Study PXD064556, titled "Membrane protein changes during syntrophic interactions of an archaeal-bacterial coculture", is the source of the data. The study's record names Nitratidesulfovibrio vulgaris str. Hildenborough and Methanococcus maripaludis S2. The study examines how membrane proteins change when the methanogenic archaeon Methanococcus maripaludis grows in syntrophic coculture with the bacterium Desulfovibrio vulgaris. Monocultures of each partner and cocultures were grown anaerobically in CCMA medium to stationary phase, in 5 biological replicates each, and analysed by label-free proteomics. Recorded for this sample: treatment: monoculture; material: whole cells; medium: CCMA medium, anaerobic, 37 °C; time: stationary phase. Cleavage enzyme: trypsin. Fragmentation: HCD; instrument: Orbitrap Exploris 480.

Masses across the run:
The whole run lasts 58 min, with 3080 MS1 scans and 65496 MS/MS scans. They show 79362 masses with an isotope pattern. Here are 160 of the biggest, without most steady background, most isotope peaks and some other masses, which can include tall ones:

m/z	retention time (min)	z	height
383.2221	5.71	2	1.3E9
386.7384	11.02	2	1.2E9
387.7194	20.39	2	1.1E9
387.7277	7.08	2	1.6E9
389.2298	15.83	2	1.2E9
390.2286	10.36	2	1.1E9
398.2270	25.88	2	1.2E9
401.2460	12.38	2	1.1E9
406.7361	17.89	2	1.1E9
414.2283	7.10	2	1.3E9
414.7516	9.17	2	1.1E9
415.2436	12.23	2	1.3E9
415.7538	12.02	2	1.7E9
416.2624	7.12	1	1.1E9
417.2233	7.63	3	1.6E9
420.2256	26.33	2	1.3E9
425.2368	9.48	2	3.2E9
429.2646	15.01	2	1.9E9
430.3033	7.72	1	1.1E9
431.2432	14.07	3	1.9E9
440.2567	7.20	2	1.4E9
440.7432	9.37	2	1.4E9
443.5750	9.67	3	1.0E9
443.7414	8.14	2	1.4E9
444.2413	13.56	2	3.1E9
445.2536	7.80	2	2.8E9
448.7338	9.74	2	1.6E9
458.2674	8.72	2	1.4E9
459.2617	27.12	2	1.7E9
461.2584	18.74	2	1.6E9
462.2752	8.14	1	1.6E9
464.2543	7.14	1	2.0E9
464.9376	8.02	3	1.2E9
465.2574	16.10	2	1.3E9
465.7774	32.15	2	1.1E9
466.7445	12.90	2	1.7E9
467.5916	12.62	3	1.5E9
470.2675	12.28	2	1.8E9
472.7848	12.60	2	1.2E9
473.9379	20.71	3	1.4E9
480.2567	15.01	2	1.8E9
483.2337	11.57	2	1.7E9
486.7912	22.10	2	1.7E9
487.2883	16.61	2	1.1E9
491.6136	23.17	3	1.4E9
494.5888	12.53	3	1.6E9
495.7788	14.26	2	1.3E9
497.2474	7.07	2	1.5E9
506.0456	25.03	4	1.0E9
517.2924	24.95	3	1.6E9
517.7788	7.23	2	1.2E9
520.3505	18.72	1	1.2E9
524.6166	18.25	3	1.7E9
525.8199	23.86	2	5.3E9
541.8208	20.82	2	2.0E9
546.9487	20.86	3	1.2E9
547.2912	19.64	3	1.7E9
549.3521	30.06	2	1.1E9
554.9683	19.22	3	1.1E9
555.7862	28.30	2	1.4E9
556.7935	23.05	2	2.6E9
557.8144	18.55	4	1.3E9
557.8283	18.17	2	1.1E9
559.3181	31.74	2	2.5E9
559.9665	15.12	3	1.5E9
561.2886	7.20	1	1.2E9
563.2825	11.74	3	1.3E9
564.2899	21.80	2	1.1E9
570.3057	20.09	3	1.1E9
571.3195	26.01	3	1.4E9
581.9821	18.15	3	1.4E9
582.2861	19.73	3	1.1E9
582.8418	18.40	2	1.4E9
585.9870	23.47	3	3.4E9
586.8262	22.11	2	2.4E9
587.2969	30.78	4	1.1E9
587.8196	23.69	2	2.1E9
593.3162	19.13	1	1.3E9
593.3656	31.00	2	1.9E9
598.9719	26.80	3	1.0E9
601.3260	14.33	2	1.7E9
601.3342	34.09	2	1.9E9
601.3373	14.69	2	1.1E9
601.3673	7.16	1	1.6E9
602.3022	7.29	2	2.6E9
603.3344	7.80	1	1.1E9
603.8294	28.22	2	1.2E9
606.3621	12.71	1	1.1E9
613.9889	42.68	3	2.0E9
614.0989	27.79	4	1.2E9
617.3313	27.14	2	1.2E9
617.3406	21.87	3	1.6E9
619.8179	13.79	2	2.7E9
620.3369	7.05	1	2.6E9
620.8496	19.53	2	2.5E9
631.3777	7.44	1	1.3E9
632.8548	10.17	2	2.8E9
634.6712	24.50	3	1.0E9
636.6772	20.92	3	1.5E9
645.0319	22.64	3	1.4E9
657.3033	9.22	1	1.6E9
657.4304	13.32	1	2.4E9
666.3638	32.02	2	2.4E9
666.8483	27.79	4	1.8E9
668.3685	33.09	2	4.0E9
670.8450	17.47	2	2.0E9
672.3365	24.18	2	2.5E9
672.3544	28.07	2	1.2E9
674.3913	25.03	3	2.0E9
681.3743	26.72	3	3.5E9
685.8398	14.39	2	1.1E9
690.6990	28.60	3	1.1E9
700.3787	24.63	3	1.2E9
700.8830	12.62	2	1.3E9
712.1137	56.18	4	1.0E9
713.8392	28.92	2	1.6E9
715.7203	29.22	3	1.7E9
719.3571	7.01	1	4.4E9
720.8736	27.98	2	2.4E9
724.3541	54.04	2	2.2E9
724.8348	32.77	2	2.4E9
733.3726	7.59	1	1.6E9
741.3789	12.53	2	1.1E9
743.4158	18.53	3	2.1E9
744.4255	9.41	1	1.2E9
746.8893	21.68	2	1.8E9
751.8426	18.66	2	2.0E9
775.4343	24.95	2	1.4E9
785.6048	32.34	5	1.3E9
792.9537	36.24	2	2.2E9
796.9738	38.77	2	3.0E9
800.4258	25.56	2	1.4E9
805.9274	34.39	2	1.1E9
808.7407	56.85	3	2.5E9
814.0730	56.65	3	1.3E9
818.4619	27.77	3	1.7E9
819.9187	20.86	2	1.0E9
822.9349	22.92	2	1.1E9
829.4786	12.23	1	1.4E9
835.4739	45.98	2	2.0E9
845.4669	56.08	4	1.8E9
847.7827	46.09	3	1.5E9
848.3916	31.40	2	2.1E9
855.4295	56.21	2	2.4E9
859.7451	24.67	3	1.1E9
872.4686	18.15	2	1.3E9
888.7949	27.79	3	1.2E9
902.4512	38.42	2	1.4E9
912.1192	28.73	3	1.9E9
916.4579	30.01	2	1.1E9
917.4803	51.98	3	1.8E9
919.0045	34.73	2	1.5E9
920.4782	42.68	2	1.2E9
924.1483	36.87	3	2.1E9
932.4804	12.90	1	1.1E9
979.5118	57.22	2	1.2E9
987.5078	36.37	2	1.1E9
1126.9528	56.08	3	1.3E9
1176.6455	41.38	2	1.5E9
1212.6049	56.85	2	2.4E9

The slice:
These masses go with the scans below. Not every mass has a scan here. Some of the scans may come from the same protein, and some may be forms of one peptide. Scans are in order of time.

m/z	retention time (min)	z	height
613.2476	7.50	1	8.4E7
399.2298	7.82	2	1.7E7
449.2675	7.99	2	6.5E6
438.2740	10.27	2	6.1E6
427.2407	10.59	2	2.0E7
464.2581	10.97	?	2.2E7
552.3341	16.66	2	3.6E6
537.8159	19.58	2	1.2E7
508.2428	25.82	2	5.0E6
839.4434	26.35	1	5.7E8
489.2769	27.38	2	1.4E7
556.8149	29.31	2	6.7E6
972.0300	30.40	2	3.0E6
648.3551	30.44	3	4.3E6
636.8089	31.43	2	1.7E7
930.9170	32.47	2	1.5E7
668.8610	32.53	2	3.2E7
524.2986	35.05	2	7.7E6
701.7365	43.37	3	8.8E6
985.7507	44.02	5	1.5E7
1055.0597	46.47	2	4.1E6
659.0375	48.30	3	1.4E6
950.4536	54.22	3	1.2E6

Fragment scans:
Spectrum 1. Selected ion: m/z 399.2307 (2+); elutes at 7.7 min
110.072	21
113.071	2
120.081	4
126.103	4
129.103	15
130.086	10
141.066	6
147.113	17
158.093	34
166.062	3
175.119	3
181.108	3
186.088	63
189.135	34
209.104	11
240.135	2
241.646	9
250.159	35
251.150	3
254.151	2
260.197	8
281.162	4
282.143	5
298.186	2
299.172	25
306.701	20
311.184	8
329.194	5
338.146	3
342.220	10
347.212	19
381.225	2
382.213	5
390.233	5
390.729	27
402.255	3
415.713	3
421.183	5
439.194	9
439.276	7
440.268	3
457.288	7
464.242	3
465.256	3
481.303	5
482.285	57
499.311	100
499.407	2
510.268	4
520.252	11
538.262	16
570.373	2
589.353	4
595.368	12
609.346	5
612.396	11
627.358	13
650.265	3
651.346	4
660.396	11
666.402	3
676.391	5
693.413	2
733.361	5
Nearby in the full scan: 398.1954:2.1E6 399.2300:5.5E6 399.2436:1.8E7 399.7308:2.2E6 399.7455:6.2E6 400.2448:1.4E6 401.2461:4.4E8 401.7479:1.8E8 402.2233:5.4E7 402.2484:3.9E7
Best hit: HAETVLK
Estimated probability: 99%
Close rivals: -
From: YkgJ family cysteine cluster protein (MMP1117, Q6LY74)
Peak assignments: {"110.072": "imm. H", "147.113": "y1", "538.262": "b5", "129.103": "y1-18", "520.252": "b5-18", "660.396": "y6", "209.104": "b2", "130.086": "y1-17", "439.194": "b4", "260.197": "y2", "421.183": "b4-18", "510.268": "a5", "589.353": "y5", "651.346": "b6", "181.108": "a2", "338.146": "b3"}

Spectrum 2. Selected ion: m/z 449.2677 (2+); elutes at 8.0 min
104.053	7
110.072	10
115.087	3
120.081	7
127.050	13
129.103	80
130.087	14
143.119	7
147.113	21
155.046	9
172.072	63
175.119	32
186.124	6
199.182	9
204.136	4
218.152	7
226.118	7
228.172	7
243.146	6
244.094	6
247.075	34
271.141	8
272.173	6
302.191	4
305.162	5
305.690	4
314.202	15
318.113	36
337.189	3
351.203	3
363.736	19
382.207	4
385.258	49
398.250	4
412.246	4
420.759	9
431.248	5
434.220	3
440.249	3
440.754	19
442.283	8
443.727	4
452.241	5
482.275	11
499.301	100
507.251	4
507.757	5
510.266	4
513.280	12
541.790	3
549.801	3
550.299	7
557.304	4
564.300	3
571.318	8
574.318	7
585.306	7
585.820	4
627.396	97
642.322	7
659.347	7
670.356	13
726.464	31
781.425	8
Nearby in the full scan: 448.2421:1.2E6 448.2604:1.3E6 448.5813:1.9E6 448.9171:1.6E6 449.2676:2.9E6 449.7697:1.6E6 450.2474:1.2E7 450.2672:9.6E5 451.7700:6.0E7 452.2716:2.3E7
Best hit: GNVKNPIR
Estimated probability: 99%
Close rivals: -
From: TsaA-like domain-containing protein (MMP1202, Q6LXZ1)
Peak assignments: {"499.301": "y4", "627.396": "y5", "172.072": "b2", "385.258": "y3", "175.119": "y1", "726.464": "y6", "440.754": "p-17^2", "363.736": "y6^2", "314.202": "y5^2", "513.280": "b5", "482.275": "y4-17", "155.046": "b2-17", "420.759": "y7^2", "271.141": "b3", "228.172": "internal VK", "243.146": "a3", "412.246": "y7-17^2", "382.207": "b4-17", "305.690": "y5-17^2"}

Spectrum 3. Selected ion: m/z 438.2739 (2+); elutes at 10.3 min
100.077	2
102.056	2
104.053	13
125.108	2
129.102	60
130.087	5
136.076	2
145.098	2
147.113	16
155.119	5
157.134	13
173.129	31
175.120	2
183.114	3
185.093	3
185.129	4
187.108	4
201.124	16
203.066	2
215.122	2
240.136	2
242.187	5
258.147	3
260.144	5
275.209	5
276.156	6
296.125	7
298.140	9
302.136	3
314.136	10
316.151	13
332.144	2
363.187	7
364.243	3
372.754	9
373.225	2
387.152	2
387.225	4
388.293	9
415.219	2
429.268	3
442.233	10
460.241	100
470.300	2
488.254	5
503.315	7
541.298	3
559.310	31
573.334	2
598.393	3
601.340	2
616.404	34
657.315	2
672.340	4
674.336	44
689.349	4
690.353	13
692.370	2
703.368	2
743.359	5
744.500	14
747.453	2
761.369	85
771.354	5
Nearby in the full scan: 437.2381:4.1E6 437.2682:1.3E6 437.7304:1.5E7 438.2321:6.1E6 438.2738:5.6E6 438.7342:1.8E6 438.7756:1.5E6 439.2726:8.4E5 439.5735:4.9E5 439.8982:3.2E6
Best hit: MKLDIKK
Estimated probability: 50%
Close rivals: MKIDIKK, 50%
The sequence fits with Ile and with Leu.
From: YkgJ family cysteine cluster protein (MMP1117, Q6LY74)
Peak assignments for the leading candidate: {"129.102": "y1-18", "616.404": "y5", "147.113": "y1", "744.500": "y6", "104.053": "imm. M", "372.754": "y6^2", "388.293": "y3", "503.315": "y4", "260.144": "b2", "130.087": "y1-17", "488.254": "b4", "275.209": "y2", "598.393": "y5-18", "364.243": "y6-17^2", "429.268": "p-18^2", "601.340": "b5", "470.300": "internal KLDI", "373.225": "b3"}

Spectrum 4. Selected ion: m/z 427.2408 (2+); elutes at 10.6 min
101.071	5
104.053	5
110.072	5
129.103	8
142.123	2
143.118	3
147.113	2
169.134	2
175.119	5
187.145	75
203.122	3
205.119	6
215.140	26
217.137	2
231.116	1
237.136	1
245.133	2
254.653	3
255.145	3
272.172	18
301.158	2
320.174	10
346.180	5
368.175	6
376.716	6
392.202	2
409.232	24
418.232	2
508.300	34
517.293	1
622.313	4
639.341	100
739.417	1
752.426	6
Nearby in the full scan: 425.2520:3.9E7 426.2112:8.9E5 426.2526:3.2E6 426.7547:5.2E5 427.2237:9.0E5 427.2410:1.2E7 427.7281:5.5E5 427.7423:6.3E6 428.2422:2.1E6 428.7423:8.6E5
Best hit: TLMVHPR
Estimated probability: 65%
Close rivals: TIMVHPR, 30%
The sequence fits with Ile and with Leu.
From: TsaA-like domain-containing protein (MMP1202, Q6LXZ1)
Peak assignments for the leading candidate: {"639.341": "y5", "187.145": "a2", "508.300": "y4", "215.140": "b2", "409.232": "y3", "272.172": "y2", "320.174": "y5^2", "376.716": "y6^2", "368.175": "internal MVH", "752.426": "y6", "346.180": "b3", "104.053": "imm. M", "175.119": "y1", "110.072": "imm. H", "622.313": "y5-17", "203.122": "internal MV-28", "254.653": "y4^2", "255.145": "y2-17", "392.202": "y3-17", "217.137": "internal LM-28", "245.133": "internal LM", "418.232": "p-18^2", "231.116": "internal MV", "237.136": "internal VH"}

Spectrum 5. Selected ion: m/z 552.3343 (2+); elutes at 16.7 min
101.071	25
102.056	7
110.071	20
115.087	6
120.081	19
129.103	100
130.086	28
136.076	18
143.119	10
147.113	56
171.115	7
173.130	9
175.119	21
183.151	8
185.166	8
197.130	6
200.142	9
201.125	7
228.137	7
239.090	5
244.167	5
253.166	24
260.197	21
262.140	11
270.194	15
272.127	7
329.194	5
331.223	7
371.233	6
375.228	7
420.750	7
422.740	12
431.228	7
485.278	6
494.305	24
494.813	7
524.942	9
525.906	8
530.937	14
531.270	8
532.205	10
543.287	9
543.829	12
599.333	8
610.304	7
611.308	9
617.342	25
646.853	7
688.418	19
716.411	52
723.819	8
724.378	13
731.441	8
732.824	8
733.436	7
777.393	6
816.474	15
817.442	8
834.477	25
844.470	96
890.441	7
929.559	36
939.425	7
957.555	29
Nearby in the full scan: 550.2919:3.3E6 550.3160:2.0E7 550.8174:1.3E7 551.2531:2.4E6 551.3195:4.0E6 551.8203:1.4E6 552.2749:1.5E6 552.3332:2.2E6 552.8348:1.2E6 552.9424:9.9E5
Best hit: LRPYSVQIK
Estimated probability: 98%
Close rivals: -
From: YkgJ family cysteine cluster protein (MMP1117, Q6LY74)
Peak assignments: {"129.103": "y1-18", "844.470": "b7", "147.113": "y1", "716.411": "b6", "929.559": "a8", "957.555": "b8", "130.086": "y1-17", "834.477": "y7", "617.342": "b5", "101.071": "imm. Q", "253.166": "b2-17", "260.197": "y2", "688.418": "a6", "136.076": "imm. Y", "270.194": "b2", "816.474": "a7", "422.740": "b7^2", "200.142": "internal VQ-28", "817.442": "y7-17", "599.333": "b5-18", "228.137": "internal VQ", "371.233": "y3-17", "244.167": "y4^2"}

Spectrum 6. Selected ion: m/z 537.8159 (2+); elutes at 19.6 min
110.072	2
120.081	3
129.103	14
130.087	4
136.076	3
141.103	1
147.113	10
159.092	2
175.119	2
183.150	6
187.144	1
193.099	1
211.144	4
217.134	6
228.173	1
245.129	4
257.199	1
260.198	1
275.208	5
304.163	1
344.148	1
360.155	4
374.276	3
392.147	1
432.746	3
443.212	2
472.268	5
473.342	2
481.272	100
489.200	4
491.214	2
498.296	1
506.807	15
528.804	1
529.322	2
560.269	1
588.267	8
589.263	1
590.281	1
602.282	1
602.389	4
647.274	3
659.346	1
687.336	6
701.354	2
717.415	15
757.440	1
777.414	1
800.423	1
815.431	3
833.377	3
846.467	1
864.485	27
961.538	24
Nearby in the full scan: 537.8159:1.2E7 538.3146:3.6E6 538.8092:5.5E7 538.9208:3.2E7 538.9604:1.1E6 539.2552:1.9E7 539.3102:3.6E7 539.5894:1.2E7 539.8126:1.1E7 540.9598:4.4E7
Best hit: IPFDEVVKK
Estimated probability: 99%
Close rivals: -
From: YkgJ family cysteine cluster protein (MMP1117, Q6LY74)
Peak assignments: {"481.272": "y8^2", "864.485": "y7", "961.538": "y8", "717.415": "y6", "129.103": "y1-18", "147.113": "y1", "588.267": "internal PFDEV", "217.134": "internal PF-28", "687.336": "internal PFDEVV", "183.150": "a2", "472.268": "y8-18^2", "275.208": "y2", "489.200": "internal PFDE", "211.144": "b2", "130.087": "y1-17", "602.389": "y5", "360.155": "internal PFD", "245.129": "internal PF", "432.746": "y7^2", "374.276": "y3", "120.081": "imm. F", "491.214": "internal FDEV", "701.354": "b6", "473.342": "y4", "443.212": "internal DEVV", "800.423": "b7", "344.148": "internal DEV", "846.467": "y7-18", "392.147": "internal FDE", "228.173": "internal VK", "528.804": "p-18^2", "602.282": "b5", "257.199": "y2-18"}

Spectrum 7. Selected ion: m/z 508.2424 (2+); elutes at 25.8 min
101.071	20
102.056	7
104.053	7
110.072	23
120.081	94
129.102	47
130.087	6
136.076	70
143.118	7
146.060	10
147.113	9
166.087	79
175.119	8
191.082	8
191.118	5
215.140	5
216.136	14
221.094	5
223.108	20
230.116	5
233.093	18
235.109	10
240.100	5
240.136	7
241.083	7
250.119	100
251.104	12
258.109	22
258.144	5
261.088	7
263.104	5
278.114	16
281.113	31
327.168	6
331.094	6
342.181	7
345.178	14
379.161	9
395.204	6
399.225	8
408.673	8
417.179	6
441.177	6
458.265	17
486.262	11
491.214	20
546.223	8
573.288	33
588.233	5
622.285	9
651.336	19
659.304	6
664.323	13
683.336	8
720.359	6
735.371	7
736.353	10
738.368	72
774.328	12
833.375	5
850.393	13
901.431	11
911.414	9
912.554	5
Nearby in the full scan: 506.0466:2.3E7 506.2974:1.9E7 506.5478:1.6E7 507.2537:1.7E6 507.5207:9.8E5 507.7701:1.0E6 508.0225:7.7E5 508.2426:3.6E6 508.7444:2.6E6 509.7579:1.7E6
Best hit: NYSKELDF
Estimated probability: 99%
Close rivals: -
From: TsaA-like domain-containing protein (MMP1202, Q6LXZ1)
Peak assignments: {"250.119": "a2", "120.081": "imm. F", "166.087": "y1", "738.368": "y6", "136.076": "imm. Y", "281.113": "y2", "223.108": "internal YS-28", "651.336": "y5", "233.093": "internal YS-18", "458.265": "internal SKEL", "278.114": "b2", "345.178": "internal SKE", "216.136": "internal SK", "850.393": "b7", "251.104": "internal YS", "901.431": "y7", "622.285": "b5", "261.088": "b2-17", "102.056": "imm. E", "735.371": "b6", "240.136": "internal KE-18", "327.168": "internal SKE-18", "720.359": "y6-18", "833.375": "b7-17", "263.104": "y2-18", "258.144": "internal KE"}

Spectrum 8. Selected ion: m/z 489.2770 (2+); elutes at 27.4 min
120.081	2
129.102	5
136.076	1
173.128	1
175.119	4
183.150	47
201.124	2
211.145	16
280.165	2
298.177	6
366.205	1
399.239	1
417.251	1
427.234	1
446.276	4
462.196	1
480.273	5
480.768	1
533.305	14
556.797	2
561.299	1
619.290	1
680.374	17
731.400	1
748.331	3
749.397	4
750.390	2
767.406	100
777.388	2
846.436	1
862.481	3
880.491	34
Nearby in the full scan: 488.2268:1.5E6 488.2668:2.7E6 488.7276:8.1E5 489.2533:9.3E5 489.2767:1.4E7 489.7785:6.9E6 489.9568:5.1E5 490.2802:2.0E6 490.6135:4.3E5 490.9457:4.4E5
Best hit: PLVATYSAR
Estimated probability: 40%
Close rivals: -
From: Uncharacterized protein (Dvul_1360, A0A0H3A7C6, Nitratidesulfovibrio vulgaris), if the peptide is right
Peak assignments: {"767.406": "y7", "183.150": "a2", "880.491": "y8", "211.145": "b2", "480.273": "p-18^2", "175.119": "y1", "749.397": "y7-18", "862.481": "y8-18", "750.390": "y7-17", "480.768": "p-17^2", "136.076": "imm. Y"}

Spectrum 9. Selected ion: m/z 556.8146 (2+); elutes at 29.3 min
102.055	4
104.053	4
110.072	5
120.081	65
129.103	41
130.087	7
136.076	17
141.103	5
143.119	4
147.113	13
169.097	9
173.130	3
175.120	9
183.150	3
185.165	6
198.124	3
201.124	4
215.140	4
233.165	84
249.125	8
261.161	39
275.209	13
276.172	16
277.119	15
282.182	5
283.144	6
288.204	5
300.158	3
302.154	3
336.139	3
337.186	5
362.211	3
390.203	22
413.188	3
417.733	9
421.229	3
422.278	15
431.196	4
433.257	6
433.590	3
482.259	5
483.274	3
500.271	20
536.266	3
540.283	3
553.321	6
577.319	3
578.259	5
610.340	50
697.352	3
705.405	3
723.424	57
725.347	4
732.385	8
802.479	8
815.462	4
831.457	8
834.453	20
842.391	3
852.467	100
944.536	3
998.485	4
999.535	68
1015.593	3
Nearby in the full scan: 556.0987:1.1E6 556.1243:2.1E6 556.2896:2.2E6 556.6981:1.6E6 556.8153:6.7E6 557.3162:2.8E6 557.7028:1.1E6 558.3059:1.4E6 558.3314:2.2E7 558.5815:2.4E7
Best hit: IFEIGMFKK
Estimated probability: 99%
Close rivals: -
From: TsaA-like domain-containing protein (MMP1202, Q6LXZ1)
Peak assignments: {"852.467": "y7", "233.165": "a2", "999.535": "y8", "120.081": "imm. F", "723.424": "y6", "610.340": "y5", "129.103": "y1-18", "261.161": "b2", "390.203": "b3", "834.453": "y7-18", "500.271": "y8^2", "276.172": "internal FK", "277.119": "internal FE", "422.278": "y3", "147.113": "y1", "275.209": "y2", "417.733": "y7-18^2", "249.125": "internal FE-28", "130.087": "y1-17", "553.321": "y4", "431.196": "internal EIGM", "104.053": "imm. M", "102.055": "imm. E", "300.158": "internal EIG", "302.154": "internal IGM", "362.211": "y6^2", "336.139": "internal GMF"}

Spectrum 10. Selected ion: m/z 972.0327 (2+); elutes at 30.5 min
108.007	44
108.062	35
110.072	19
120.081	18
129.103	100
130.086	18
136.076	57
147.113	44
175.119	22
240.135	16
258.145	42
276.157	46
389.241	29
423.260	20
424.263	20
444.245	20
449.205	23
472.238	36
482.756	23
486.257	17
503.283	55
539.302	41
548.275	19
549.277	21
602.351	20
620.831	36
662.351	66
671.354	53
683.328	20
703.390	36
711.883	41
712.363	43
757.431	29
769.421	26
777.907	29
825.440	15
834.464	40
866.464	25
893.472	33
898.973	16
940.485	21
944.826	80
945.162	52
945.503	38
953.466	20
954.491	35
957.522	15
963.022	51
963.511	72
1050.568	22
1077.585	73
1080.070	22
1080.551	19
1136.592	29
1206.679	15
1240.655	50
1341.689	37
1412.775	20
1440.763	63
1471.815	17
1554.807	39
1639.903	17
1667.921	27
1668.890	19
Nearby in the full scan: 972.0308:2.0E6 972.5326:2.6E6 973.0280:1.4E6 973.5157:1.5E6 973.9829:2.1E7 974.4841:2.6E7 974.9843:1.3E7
Best hit: SPMRPNPIALYTVNIEK
Estimated probability: 99%
Close rivals: -
From: TsaA-like domain-containing protein (MMP1202, Q6LXZ1)
Peak assignments: {"129.103": "y1-18", "1077.585": "b10", "963.511": "p-17^2", "662.351": "b12-18^2", "1440.763": "b13", "136.076": "imm. Y", "503.283": "y4", "671.354": "b12^2", "963.022": "p-18^2", "1240.655": "b11", "276.157": "y2", "147.113": "y1", "712.363": "b13-17^2", "258.145": "y2-18", "539.302": "b10^2", "711.883": "b13-18^2", "834.464": "b15^2", "1554.807": "b14", "1341.689": "b12", "620.831": "b11^2", "472.238": "b4", "703.390": "y6", "893.472": "b8", "389.241": "y3", "777.907": "b14^2", "1667.921": "b15", "866.464": "y7", "482.756": "b9^2", "1050.568": "y9", "602.351": "y5", "1412.775": "a13", "683.328": "b6", "130.086": "y1-17", "486.257": "y4-17", "1471.815": "y13", "1639.903": "a15", "898.973": "b16^2", "825.440": "b15-18^2"}

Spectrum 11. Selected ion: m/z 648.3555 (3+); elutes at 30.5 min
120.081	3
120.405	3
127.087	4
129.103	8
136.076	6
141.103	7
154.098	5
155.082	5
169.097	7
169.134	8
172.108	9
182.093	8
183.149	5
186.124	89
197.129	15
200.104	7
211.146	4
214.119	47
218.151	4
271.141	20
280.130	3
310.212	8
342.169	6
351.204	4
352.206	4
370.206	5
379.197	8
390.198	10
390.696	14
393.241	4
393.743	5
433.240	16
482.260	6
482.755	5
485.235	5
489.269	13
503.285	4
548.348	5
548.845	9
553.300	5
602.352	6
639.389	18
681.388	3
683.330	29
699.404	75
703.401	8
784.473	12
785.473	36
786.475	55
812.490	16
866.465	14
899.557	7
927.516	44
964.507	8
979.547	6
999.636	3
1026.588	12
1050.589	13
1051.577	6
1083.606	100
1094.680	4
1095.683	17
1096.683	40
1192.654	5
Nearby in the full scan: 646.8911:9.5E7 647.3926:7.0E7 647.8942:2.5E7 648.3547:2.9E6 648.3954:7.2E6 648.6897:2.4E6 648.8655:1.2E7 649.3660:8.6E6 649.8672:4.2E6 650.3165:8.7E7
The same neutral mass as scan 10, in a different charge state and at about the same time. Recurring here: that scan's b6, b9^2, y4, y5, y6, y7 and y9.
Best hit: SPMRPNPIALYTVNIEK
Estimated probability: 90%
Close rivals: -
From: TsaA-like domain-containing protein (MMP1202, Q6LXZ1)
Peak assignments: {"683.330": "b6", "866.465": "y7", "390.696": "b7^2", "1050.589": "y9", "129.103": "y1-18", "964.507": "b9", "703.401": "y6", "136.076": "imm. Y", "602.352": "y5", "342.169": "b6^2", "979.547": "y8", "482.755": "b9^2", "503.285": "y4", "352.206": "y6^2"}
Apparently also in the isolation window: NVGVDIPIVGDAK [z=2] - b2 214.119, y2 218.151, b3 271.141, b4 370.206, y4 390.198, b5 485.235, y5 489.269, y7 699.404, y8 812.490, y9 927.516, y10 1026.588, y11 1083.606

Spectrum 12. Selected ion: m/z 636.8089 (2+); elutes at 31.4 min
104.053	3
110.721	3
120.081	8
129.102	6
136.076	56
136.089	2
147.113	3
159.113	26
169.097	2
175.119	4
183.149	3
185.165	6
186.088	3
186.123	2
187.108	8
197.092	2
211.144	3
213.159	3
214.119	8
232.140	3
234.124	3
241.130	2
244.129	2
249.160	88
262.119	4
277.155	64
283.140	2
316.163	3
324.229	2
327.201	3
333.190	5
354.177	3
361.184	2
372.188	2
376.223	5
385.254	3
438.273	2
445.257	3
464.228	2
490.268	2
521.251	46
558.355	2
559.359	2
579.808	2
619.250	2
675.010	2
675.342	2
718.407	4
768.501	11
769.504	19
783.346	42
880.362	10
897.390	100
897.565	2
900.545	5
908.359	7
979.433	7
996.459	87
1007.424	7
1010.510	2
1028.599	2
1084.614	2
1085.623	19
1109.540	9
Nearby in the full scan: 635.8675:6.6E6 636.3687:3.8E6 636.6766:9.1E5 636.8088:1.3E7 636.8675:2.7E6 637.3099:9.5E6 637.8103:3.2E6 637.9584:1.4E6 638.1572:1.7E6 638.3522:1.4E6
Best hit: YLVNFDGMTGR
Estimated probability: 99%
Close rivals: -
From: YkgJ family cysteine cluster protein (MMP1117, Q6LY74)
Peak assignments: {"897.390": "y8", "249.160": "a2", "996.459": "y9", "277.155": "b2", "136.076": "imm. Y", "521.251": "y5", "783.346": "y7", "880.362": "y8-17", "1109.540": "y10", "214.119": "internal VN", "120.081": "imm. F", "979.433": "y9-17", "185.165": "internal LV-28", "333.190": "y3", "376.223": "b3", "262.119": "internal NF", "175.119": "y1", "316.163": "y3-17", "234.124": "internal NF-28", "213.159": "internal LV", "232.140": "y2", "104.053": "imm. M", "327.201": "internal LVN", "186.123": "internal VN-28", "464.228": "y4", "619.250": "y6-17", "490.268": "b4"}

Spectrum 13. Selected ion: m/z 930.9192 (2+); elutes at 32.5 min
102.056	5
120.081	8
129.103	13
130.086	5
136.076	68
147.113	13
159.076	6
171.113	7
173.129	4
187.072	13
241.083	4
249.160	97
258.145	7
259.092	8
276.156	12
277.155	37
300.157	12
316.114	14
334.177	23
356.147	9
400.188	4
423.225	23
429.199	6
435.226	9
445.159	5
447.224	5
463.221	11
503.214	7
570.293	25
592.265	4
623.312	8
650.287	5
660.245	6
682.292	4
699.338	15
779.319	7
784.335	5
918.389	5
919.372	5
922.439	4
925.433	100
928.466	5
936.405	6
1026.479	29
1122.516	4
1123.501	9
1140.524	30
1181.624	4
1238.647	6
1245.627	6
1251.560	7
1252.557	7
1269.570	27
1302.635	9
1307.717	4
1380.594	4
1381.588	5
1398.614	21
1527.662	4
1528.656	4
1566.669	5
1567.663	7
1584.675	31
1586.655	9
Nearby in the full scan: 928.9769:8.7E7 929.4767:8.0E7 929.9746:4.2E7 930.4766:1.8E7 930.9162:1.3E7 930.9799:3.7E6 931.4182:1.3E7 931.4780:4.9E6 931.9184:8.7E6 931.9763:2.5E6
Best hit: YLGEEENTPEEFFEK
Estimated probability: 99%
Close rivals: -
From: YkgJ family cysteine cluster protein (MMP1117, Q6LY74)
Peak assignments: {"925.433": "y7", "249.160": "a2", "136.076": "imm. Y", "277.155": "b2", "1584.675": "y13", "1140.524": "y9", "1026.479": "y8", "1269.570": "y10", "570.293": "y4", "423.225": "y3", "334.177": "b3", "1398.614": "y11", "699.338": "y5", "316.114": "internal GEE", "147.113": "y1", "187.072": "internal GE", "129.103": "y1-18", "276.156": "y2", "300.157": "internal LGE", "463.221": "b4", "435.226": "a4", "1123.501": "y9-17", "356.147": "internal PEE", "259.092": "internal EE", "120.081": "imm. F", "1252.557": "y10-18+i", "171.113": "internal LG", "258.145": "y2-18", "1567.663": "b13-18", "503.214": "internal PEEF", "1251.560": "y10-18", "159.076": "internal GE-28", "936.405": "b8", "429.199": "internal LGEE", "130.086": "y1-17", "919.372": "b8-17", "650.287": "internal PEEFF", "1381.588": "y11-17", "1566.669": "y13-18", "102.056": "imm. E", "918.389": "b8-18", "445.159": "internal GEEE", "784.335": "y13-17^2", "1380.594": "y11-18", "1122.516": "y9-18", "241.083": "internal EE-18", "1528.656": "y12+i", "1527.662": "y12", "592.265": "b5"}

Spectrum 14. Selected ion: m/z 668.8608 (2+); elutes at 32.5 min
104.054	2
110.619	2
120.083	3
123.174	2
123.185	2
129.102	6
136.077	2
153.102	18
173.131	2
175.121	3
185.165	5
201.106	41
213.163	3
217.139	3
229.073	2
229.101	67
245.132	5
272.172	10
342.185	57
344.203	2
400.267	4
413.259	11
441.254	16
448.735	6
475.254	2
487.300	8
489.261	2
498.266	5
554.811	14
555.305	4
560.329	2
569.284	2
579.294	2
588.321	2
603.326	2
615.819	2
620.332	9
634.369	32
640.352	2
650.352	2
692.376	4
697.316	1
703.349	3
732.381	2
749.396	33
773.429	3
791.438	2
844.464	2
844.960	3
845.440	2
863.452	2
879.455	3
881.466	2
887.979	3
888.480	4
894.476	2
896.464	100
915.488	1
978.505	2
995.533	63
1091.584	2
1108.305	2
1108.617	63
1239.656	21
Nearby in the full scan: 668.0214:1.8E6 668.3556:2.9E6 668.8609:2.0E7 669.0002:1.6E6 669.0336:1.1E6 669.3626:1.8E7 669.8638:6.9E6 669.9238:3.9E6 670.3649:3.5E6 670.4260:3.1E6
Best hit: unknown

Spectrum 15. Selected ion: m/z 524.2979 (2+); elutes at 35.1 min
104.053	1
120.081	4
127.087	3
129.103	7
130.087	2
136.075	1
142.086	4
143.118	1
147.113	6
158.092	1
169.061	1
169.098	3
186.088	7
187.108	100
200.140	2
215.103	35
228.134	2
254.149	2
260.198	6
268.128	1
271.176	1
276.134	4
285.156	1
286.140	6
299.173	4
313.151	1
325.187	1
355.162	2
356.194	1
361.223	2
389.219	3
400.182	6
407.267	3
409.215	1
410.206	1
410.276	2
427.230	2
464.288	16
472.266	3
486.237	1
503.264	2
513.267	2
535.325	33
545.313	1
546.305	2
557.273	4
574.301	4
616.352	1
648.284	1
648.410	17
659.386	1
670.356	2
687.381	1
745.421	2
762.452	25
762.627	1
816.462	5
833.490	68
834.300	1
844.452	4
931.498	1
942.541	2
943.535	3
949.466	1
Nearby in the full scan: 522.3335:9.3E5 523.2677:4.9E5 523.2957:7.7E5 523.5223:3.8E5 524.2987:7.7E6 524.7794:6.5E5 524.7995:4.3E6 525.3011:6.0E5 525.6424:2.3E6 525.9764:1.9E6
Best hit: DVANIAGFLK
Estimated probability: 99%
Close rivals: -
From: YkgJ family cysteine cluster protein (MMP1117, Q6LY74)
Peak assignments: {"187.108": "a2", "833.490": "y8", "215.103": "b2", "535.325": "y5", "762.452": "y7", "648.410": "y6", "464.288": "y4", "129.103": "y1-18", "186.088": "internal AN", "147.113": "y1", "286.140": "b3", "400.182": "b4", "260.198": "y2", "816.462": "y8-17", "299.173": "internal ANI", "276.134": "internal AGF", "120.081": "imm. F", "407.267": "y3", "389.219": "internal IAGF", "513.267": "b5", "745.421": "y7-17", "130.087": "y1-17", "228.134": "internal NI", "200.140": "internal NI-28", "356.194": "internal NIAG", "158.092": "internal AN-28", "268.128": "b3-18", "285.156": "internal VAN"}

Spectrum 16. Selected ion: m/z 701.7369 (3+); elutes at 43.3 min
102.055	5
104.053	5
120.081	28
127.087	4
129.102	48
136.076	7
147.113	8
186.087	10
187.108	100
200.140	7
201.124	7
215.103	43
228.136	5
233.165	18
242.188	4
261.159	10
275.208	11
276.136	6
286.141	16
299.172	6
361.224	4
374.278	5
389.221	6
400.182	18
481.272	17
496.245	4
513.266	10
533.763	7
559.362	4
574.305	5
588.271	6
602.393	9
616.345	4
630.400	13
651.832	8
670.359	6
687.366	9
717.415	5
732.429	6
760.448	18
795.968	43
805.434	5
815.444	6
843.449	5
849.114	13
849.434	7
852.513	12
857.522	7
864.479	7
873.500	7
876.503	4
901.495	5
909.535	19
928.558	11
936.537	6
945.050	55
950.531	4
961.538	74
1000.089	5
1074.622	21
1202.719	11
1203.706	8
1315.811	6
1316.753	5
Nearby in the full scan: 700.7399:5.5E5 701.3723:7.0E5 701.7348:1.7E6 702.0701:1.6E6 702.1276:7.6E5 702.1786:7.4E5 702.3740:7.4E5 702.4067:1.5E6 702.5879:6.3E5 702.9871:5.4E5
Relative to scan 6, this peptide measures about 1028.57 Da heavier. The peaks in common include that scan's y1, y2, y3, y5, y6, y7, y8 and y8^2.
Best hit: DVANIAGFLKIPFDEVVKK
Estimated probability: 99%
Close rivals: -
From: YkgJ family cysteine cluster protein (MMP1117, Q6LY74)
Peak assignments: {"187.108": "a2", "961.538": "y8", "945.050": "y17^2", "129.102": "y1-18", "215.103": "b2", "795.968": "y14^2", "120.081": "imm. F", "1074.622": "y9", "909.535": "y16^2", "400.182": "b4", "760.448": "y13^2", "233.165": "internal FL-28", "481.272": "y8^2", "286.141": "b3", "852.513": "y15^2", "275.208": "y2", "1202.719": "y10", "186.087": "internal AN", "513.266": "b5", "261.159": "internal FL", "602.393": "y5", "147.113": "y1", "864.479": "y7", "200.140": "internal NI-28", "1315.811": "y11", "389.221": "internal IAGF", "299.172": "internal ANI", "588.271": "internal PFDEV", "936.537": "y17-17^2", "276.136": "internal AGF", "102.055": "imm. E", "374.278": "y3", "717.415": "y6", "228.136": "internal NI", "242.188": "internal LK", "496.245": "b5-17"}

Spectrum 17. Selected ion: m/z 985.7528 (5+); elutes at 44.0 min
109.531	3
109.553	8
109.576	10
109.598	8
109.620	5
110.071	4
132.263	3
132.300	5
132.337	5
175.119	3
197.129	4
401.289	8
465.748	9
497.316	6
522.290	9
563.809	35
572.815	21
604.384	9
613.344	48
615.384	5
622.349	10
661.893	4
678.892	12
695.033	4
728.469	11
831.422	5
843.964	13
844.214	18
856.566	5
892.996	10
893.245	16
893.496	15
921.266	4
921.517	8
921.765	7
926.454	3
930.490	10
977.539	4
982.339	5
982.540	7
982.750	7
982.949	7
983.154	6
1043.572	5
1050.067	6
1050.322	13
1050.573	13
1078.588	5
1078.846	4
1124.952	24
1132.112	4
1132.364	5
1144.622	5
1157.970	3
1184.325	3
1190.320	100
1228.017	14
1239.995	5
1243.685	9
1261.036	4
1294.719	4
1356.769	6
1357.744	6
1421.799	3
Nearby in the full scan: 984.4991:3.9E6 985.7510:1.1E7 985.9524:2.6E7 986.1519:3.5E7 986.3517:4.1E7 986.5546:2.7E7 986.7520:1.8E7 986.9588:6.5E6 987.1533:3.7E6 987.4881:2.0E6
Best hit: no reliable match

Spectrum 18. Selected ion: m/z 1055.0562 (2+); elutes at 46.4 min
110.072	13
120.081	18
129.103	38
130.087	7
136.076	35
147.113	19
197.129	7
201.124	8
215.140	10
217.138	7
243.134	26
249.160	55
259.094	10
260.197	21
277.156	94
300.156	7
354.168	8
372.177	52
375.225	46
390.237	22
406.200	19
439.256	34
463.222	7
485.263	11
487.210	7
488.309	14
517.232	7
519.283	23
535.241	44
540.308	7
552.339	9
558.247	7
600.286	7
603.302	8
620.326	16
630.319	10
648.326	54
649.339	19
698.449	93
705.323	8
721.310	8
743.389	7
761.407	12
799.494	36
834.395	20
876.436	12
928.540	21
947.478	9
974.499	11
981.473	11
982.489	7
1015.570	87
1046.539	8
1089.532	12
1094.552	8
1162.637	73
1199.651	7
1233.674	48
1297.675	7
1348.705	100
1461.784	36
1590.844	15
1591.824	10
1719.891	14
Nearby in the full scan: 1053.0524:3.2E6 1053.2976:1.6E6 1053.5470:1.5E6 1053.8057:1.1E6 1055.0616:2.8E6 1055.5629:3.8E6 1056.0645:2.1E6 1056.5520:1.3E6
Best hit: IYIEEIDAFSETPLIDIK
Estimated probability: 80%
Close rivals: LYIEEIDAFSETPIIDIK, 20%
The sequence fits with Ile and with Leu.
From: TsaA-like domain-containing protein (MMP1202, Q6LXZ1)
Peak assignments for the leading candidate: {"1348.705": "y12", "277.156": "b2", "698.449": "y6", "1015.570": "y9", "1162.637": "y10", "249.160": "a2", "648.326": "b5", "372.177": "internal IEE", "1233.674": "y11", "375.225": "y3", "535.241": "internal YIEE", "129.103": "y1-18", "1461.784": "y13", "799.494": "y7", "136.076": "imm. Y", "439.256": "internal PLID", "243.134": "internal IE", "519.283": "b4", "390.237": "b3", "260.197": "y2", "928.540": "y8", "406.200": "internal YIE", "147.113": "y1", "120.081": "imm. F", "620.326": "a5", "1590.844": "y14", "488.309": "y4", "1719.891": "y15", "761.407": "b6", "876.436": "b7", "485.263": "internal IEEI", "259.094": "internal EE", "630.319": "b5-18", "215.140": "internal IE-28", "552.339": "internal PLIDI", "947.478": "b8", "354.168": "internal IEE-18", "1094.552": "b9", "1046.539": "p-17^2", "130.087": "y1-17", "300.156": "internal IDA"}

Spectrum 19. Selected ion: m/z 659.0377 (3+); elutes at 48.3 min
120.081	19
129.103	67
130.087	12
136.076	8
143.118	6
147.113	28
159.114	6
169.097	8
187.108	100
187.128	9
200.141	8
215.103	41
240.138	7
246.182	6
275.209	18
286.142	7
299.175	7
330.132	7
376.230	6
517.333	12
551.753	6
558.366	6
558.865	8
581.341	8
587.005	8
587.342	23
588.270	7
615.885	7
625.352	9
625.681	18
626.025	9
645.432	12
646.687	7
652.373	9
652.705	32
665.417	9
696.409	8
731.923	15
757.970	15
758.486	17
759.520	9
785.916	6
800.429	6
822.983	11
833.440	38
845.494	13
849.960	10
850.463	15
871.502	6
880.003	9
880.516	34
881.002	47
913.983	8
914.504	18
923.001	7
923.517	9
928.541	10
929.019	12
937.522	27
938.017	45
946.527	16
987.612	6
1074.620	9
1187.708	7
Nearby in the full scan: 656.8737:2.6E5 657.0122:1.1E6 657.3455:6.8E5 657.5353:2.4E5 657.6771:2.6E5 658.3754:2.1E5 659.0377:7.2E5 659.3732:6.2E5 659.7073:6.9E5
Against scan 16, the neutral mass is about 128.10 Da lighter. Recurring here: scan 16's b2, b3 and y1. Shifted by that mass: that scan's y3 to 246.182 (y2 here), y8 to 833.440 (y7 here), y9 to 946.527 (y8 here), y10 to 1074.620 (y9 here), y11 to 1187.708 (y10 here).
Best hit: DVANIAGFLKIPFDEVVK
Estimated probability: 99%
Close rivals: -
From: YkgJ family cysteine cluster protein (MMP1117, Q6LY74)
Peak assignments: {"187.108": "a2", "129.103": "y1-18", "881.002": "y16^2", "215.103": "b2", "833.440": "y7", "147.113": "y1", "120.081": "imm. F", "946.527": "y8", "731.923": "y13^2", "845.494": "y15^2", "130.087": "y1-17", "1074.620": "y9", "696.409": "y12^2", "1187.708": "y10", "299.175": "internal ANI", "286.142": "b3", "588.270": "internal PFDEV", "246.182": "y2"}

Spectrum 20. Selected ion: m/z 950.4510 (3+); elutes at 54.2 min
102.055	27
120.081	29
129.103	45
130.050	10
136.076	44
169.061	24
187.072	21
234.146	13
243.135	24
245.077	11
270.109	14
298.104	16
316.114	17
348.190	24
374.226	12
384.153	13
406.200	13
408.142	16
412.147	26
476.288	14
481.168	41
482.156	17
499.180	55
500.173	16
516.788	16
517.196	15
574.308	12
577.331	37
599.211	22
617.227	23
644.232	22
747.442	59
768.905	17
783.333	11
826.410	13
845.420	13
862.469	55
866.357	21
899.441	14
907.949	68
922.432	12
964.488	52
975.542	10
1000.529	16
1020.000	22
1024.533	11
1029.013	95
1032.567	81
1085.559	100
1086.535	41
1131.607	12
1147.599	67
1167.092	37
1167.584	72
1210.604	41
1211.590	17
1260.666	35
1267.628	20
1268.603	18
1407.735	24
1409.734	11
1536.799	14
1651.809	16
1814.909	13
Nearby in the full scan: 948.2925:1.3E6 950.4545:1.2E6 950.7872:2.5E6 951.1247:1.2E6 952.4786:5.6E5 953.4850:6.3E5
Best hit: EGENSYLEIYDEFLDGIDGLTKNSK
Estimated probability: 99%
Close rivals: -
From: TsaA-like domain-containing protein (MMP1202, Q6LXZ1)
Peak assignments: {"1085.559": "y19^2", "1029.013": "y18^2", "1032.567": "y10", "1167.584": "y20^2+i", "907.949": "y16^2", "1147.599": "y11", "747.442": "y7", "862.469": "y8", "499.180": "b5-18", "964.488": "y17^2", "129.103": "y1-18", "136.076": "imm. Y", "1210.604": "y21^2", "1167.092": "y20^2", "577.331": "y5", "1260.666": "y12", "120.081": "imm. F", "102.055": "a1", "412.147": "b4-18", "348.190": "y3", "1407.735": "y13", "169.061": "b2-18", "243.135": "internal LE", "1020.000": "y18-18^2", "187.072": "b2", "1267.628": "y22^2", "768.905": "y14^2", "316.114": "b3", "516.788": "y10^2", "408.142": "internal YDE", "1651.809": "y15", "298.104": "b3-18", "500.173": "b5-17", "517.196": "b5", "476.288": "y4", "1536.799": "y14", "899.441": "y16-17^2", "406.200": "internal YLE", "234.146": "y2", "826.410": "y15^2", "845.420": "y22^3", "1814.909": "y16", "574.308": "y11^2", "374.226": "y7^2", "245.077": "internal DE", "975.542": "y9"}

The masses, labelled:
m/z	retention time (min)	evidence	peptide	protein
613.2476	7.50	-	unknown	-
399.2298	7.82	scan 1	HAETVLK	YkgJ family cysteine cluster protein (Q6LY74)
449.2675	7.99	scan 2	GNVKNPIR	TsaA-like domain-containing protein (Q6LXZ1)
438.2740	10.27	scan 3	MKLDIKK (I or L uncertain)	YkgJ family cysteine cluster protein (Q6LY74)
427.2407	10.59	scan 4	TLMVHPR (I or L uncertain)	TsaA-like domain-containing protein (Q6LXZ1)
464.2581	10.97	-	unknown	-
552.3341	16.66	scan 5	LRPYSVQIK	YkgJ family cysteine cluster protein (Q6LY74)
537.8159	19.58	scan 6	IPFDEVVKK	YkgJ family cysteine cluster protein (Q6LY74)
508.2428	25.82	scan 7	NYSKELDF	TsaA-like domain-containing protein (Q6LXZ1)
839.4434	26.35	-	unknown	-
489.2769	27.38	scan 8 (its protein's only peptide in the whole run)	PLVATYSAR (only a guess)	Uncharacterized protein (A0A0H3A7C6), if the peptide is right (rests on one peptide)
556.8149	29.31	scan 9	IFEIGMFKK	TsaA-like domain-containing protein (Q6LXZ1)
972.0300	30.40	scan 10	SPMRPNPIALYTVNIEK	TsaA-like domain-containing protein (Q6LXZ1)
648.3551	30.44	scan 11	SPMRPNPIALYTVNIEK	TsaA-like domain-containing protein (Q6LXZ1)
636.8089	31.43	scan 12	YLVNFDGMTGR	YkgJ family cysteine cluster protein (Q6LY74)
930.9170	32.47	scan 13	YLGEEENTPEEFFEK	YkgJ family cysteine cluster protein (Q6LY74)
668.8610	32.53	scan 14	unknown	-
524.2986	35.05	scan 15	DVANIAGFLK	YkgJ family cysteine cluster protein (Q6LY74)
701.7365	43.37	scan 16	DVANIAGFLKIPFDEVVKK	YkgJ family cysteine cluster protein (Q6LY74)
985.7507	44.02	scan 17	unknown	-
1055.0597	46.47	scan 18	IYIEEIDAFSETPLIDIK (I or L uncertain)	TsaA-like domain-containing protein (Q6LXZ1)
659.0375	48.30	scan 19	DVANIAGFLKIPFDEVVK	YkgJ family cysteine cluster protein (Q6LY74)
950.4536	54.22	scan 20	EGENSYLEIYDEFLDGIDGLTKNSK	TsaA-like domain-containing protein (Q6LXZ1)

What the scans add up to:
- Scans 1, 3, 5, 6, 12, 13, 15, 16 and 19: 9 peptides of YkgJ family cysteine cluster protein (MMP1117, Q6LY74). These scans cover residues 1-7, 32-61, 90-98 and 131-152 of its 162 residues.
- Scans 2, 4, 7, 9, 10, 11, 18 and 20: 7 peptides of TsaA-like domain-containing protein (MMP1202, Q6LXZ1). These scans cover residues 16-49, 67-81, 88-104 and 110-135 of its 135 residues.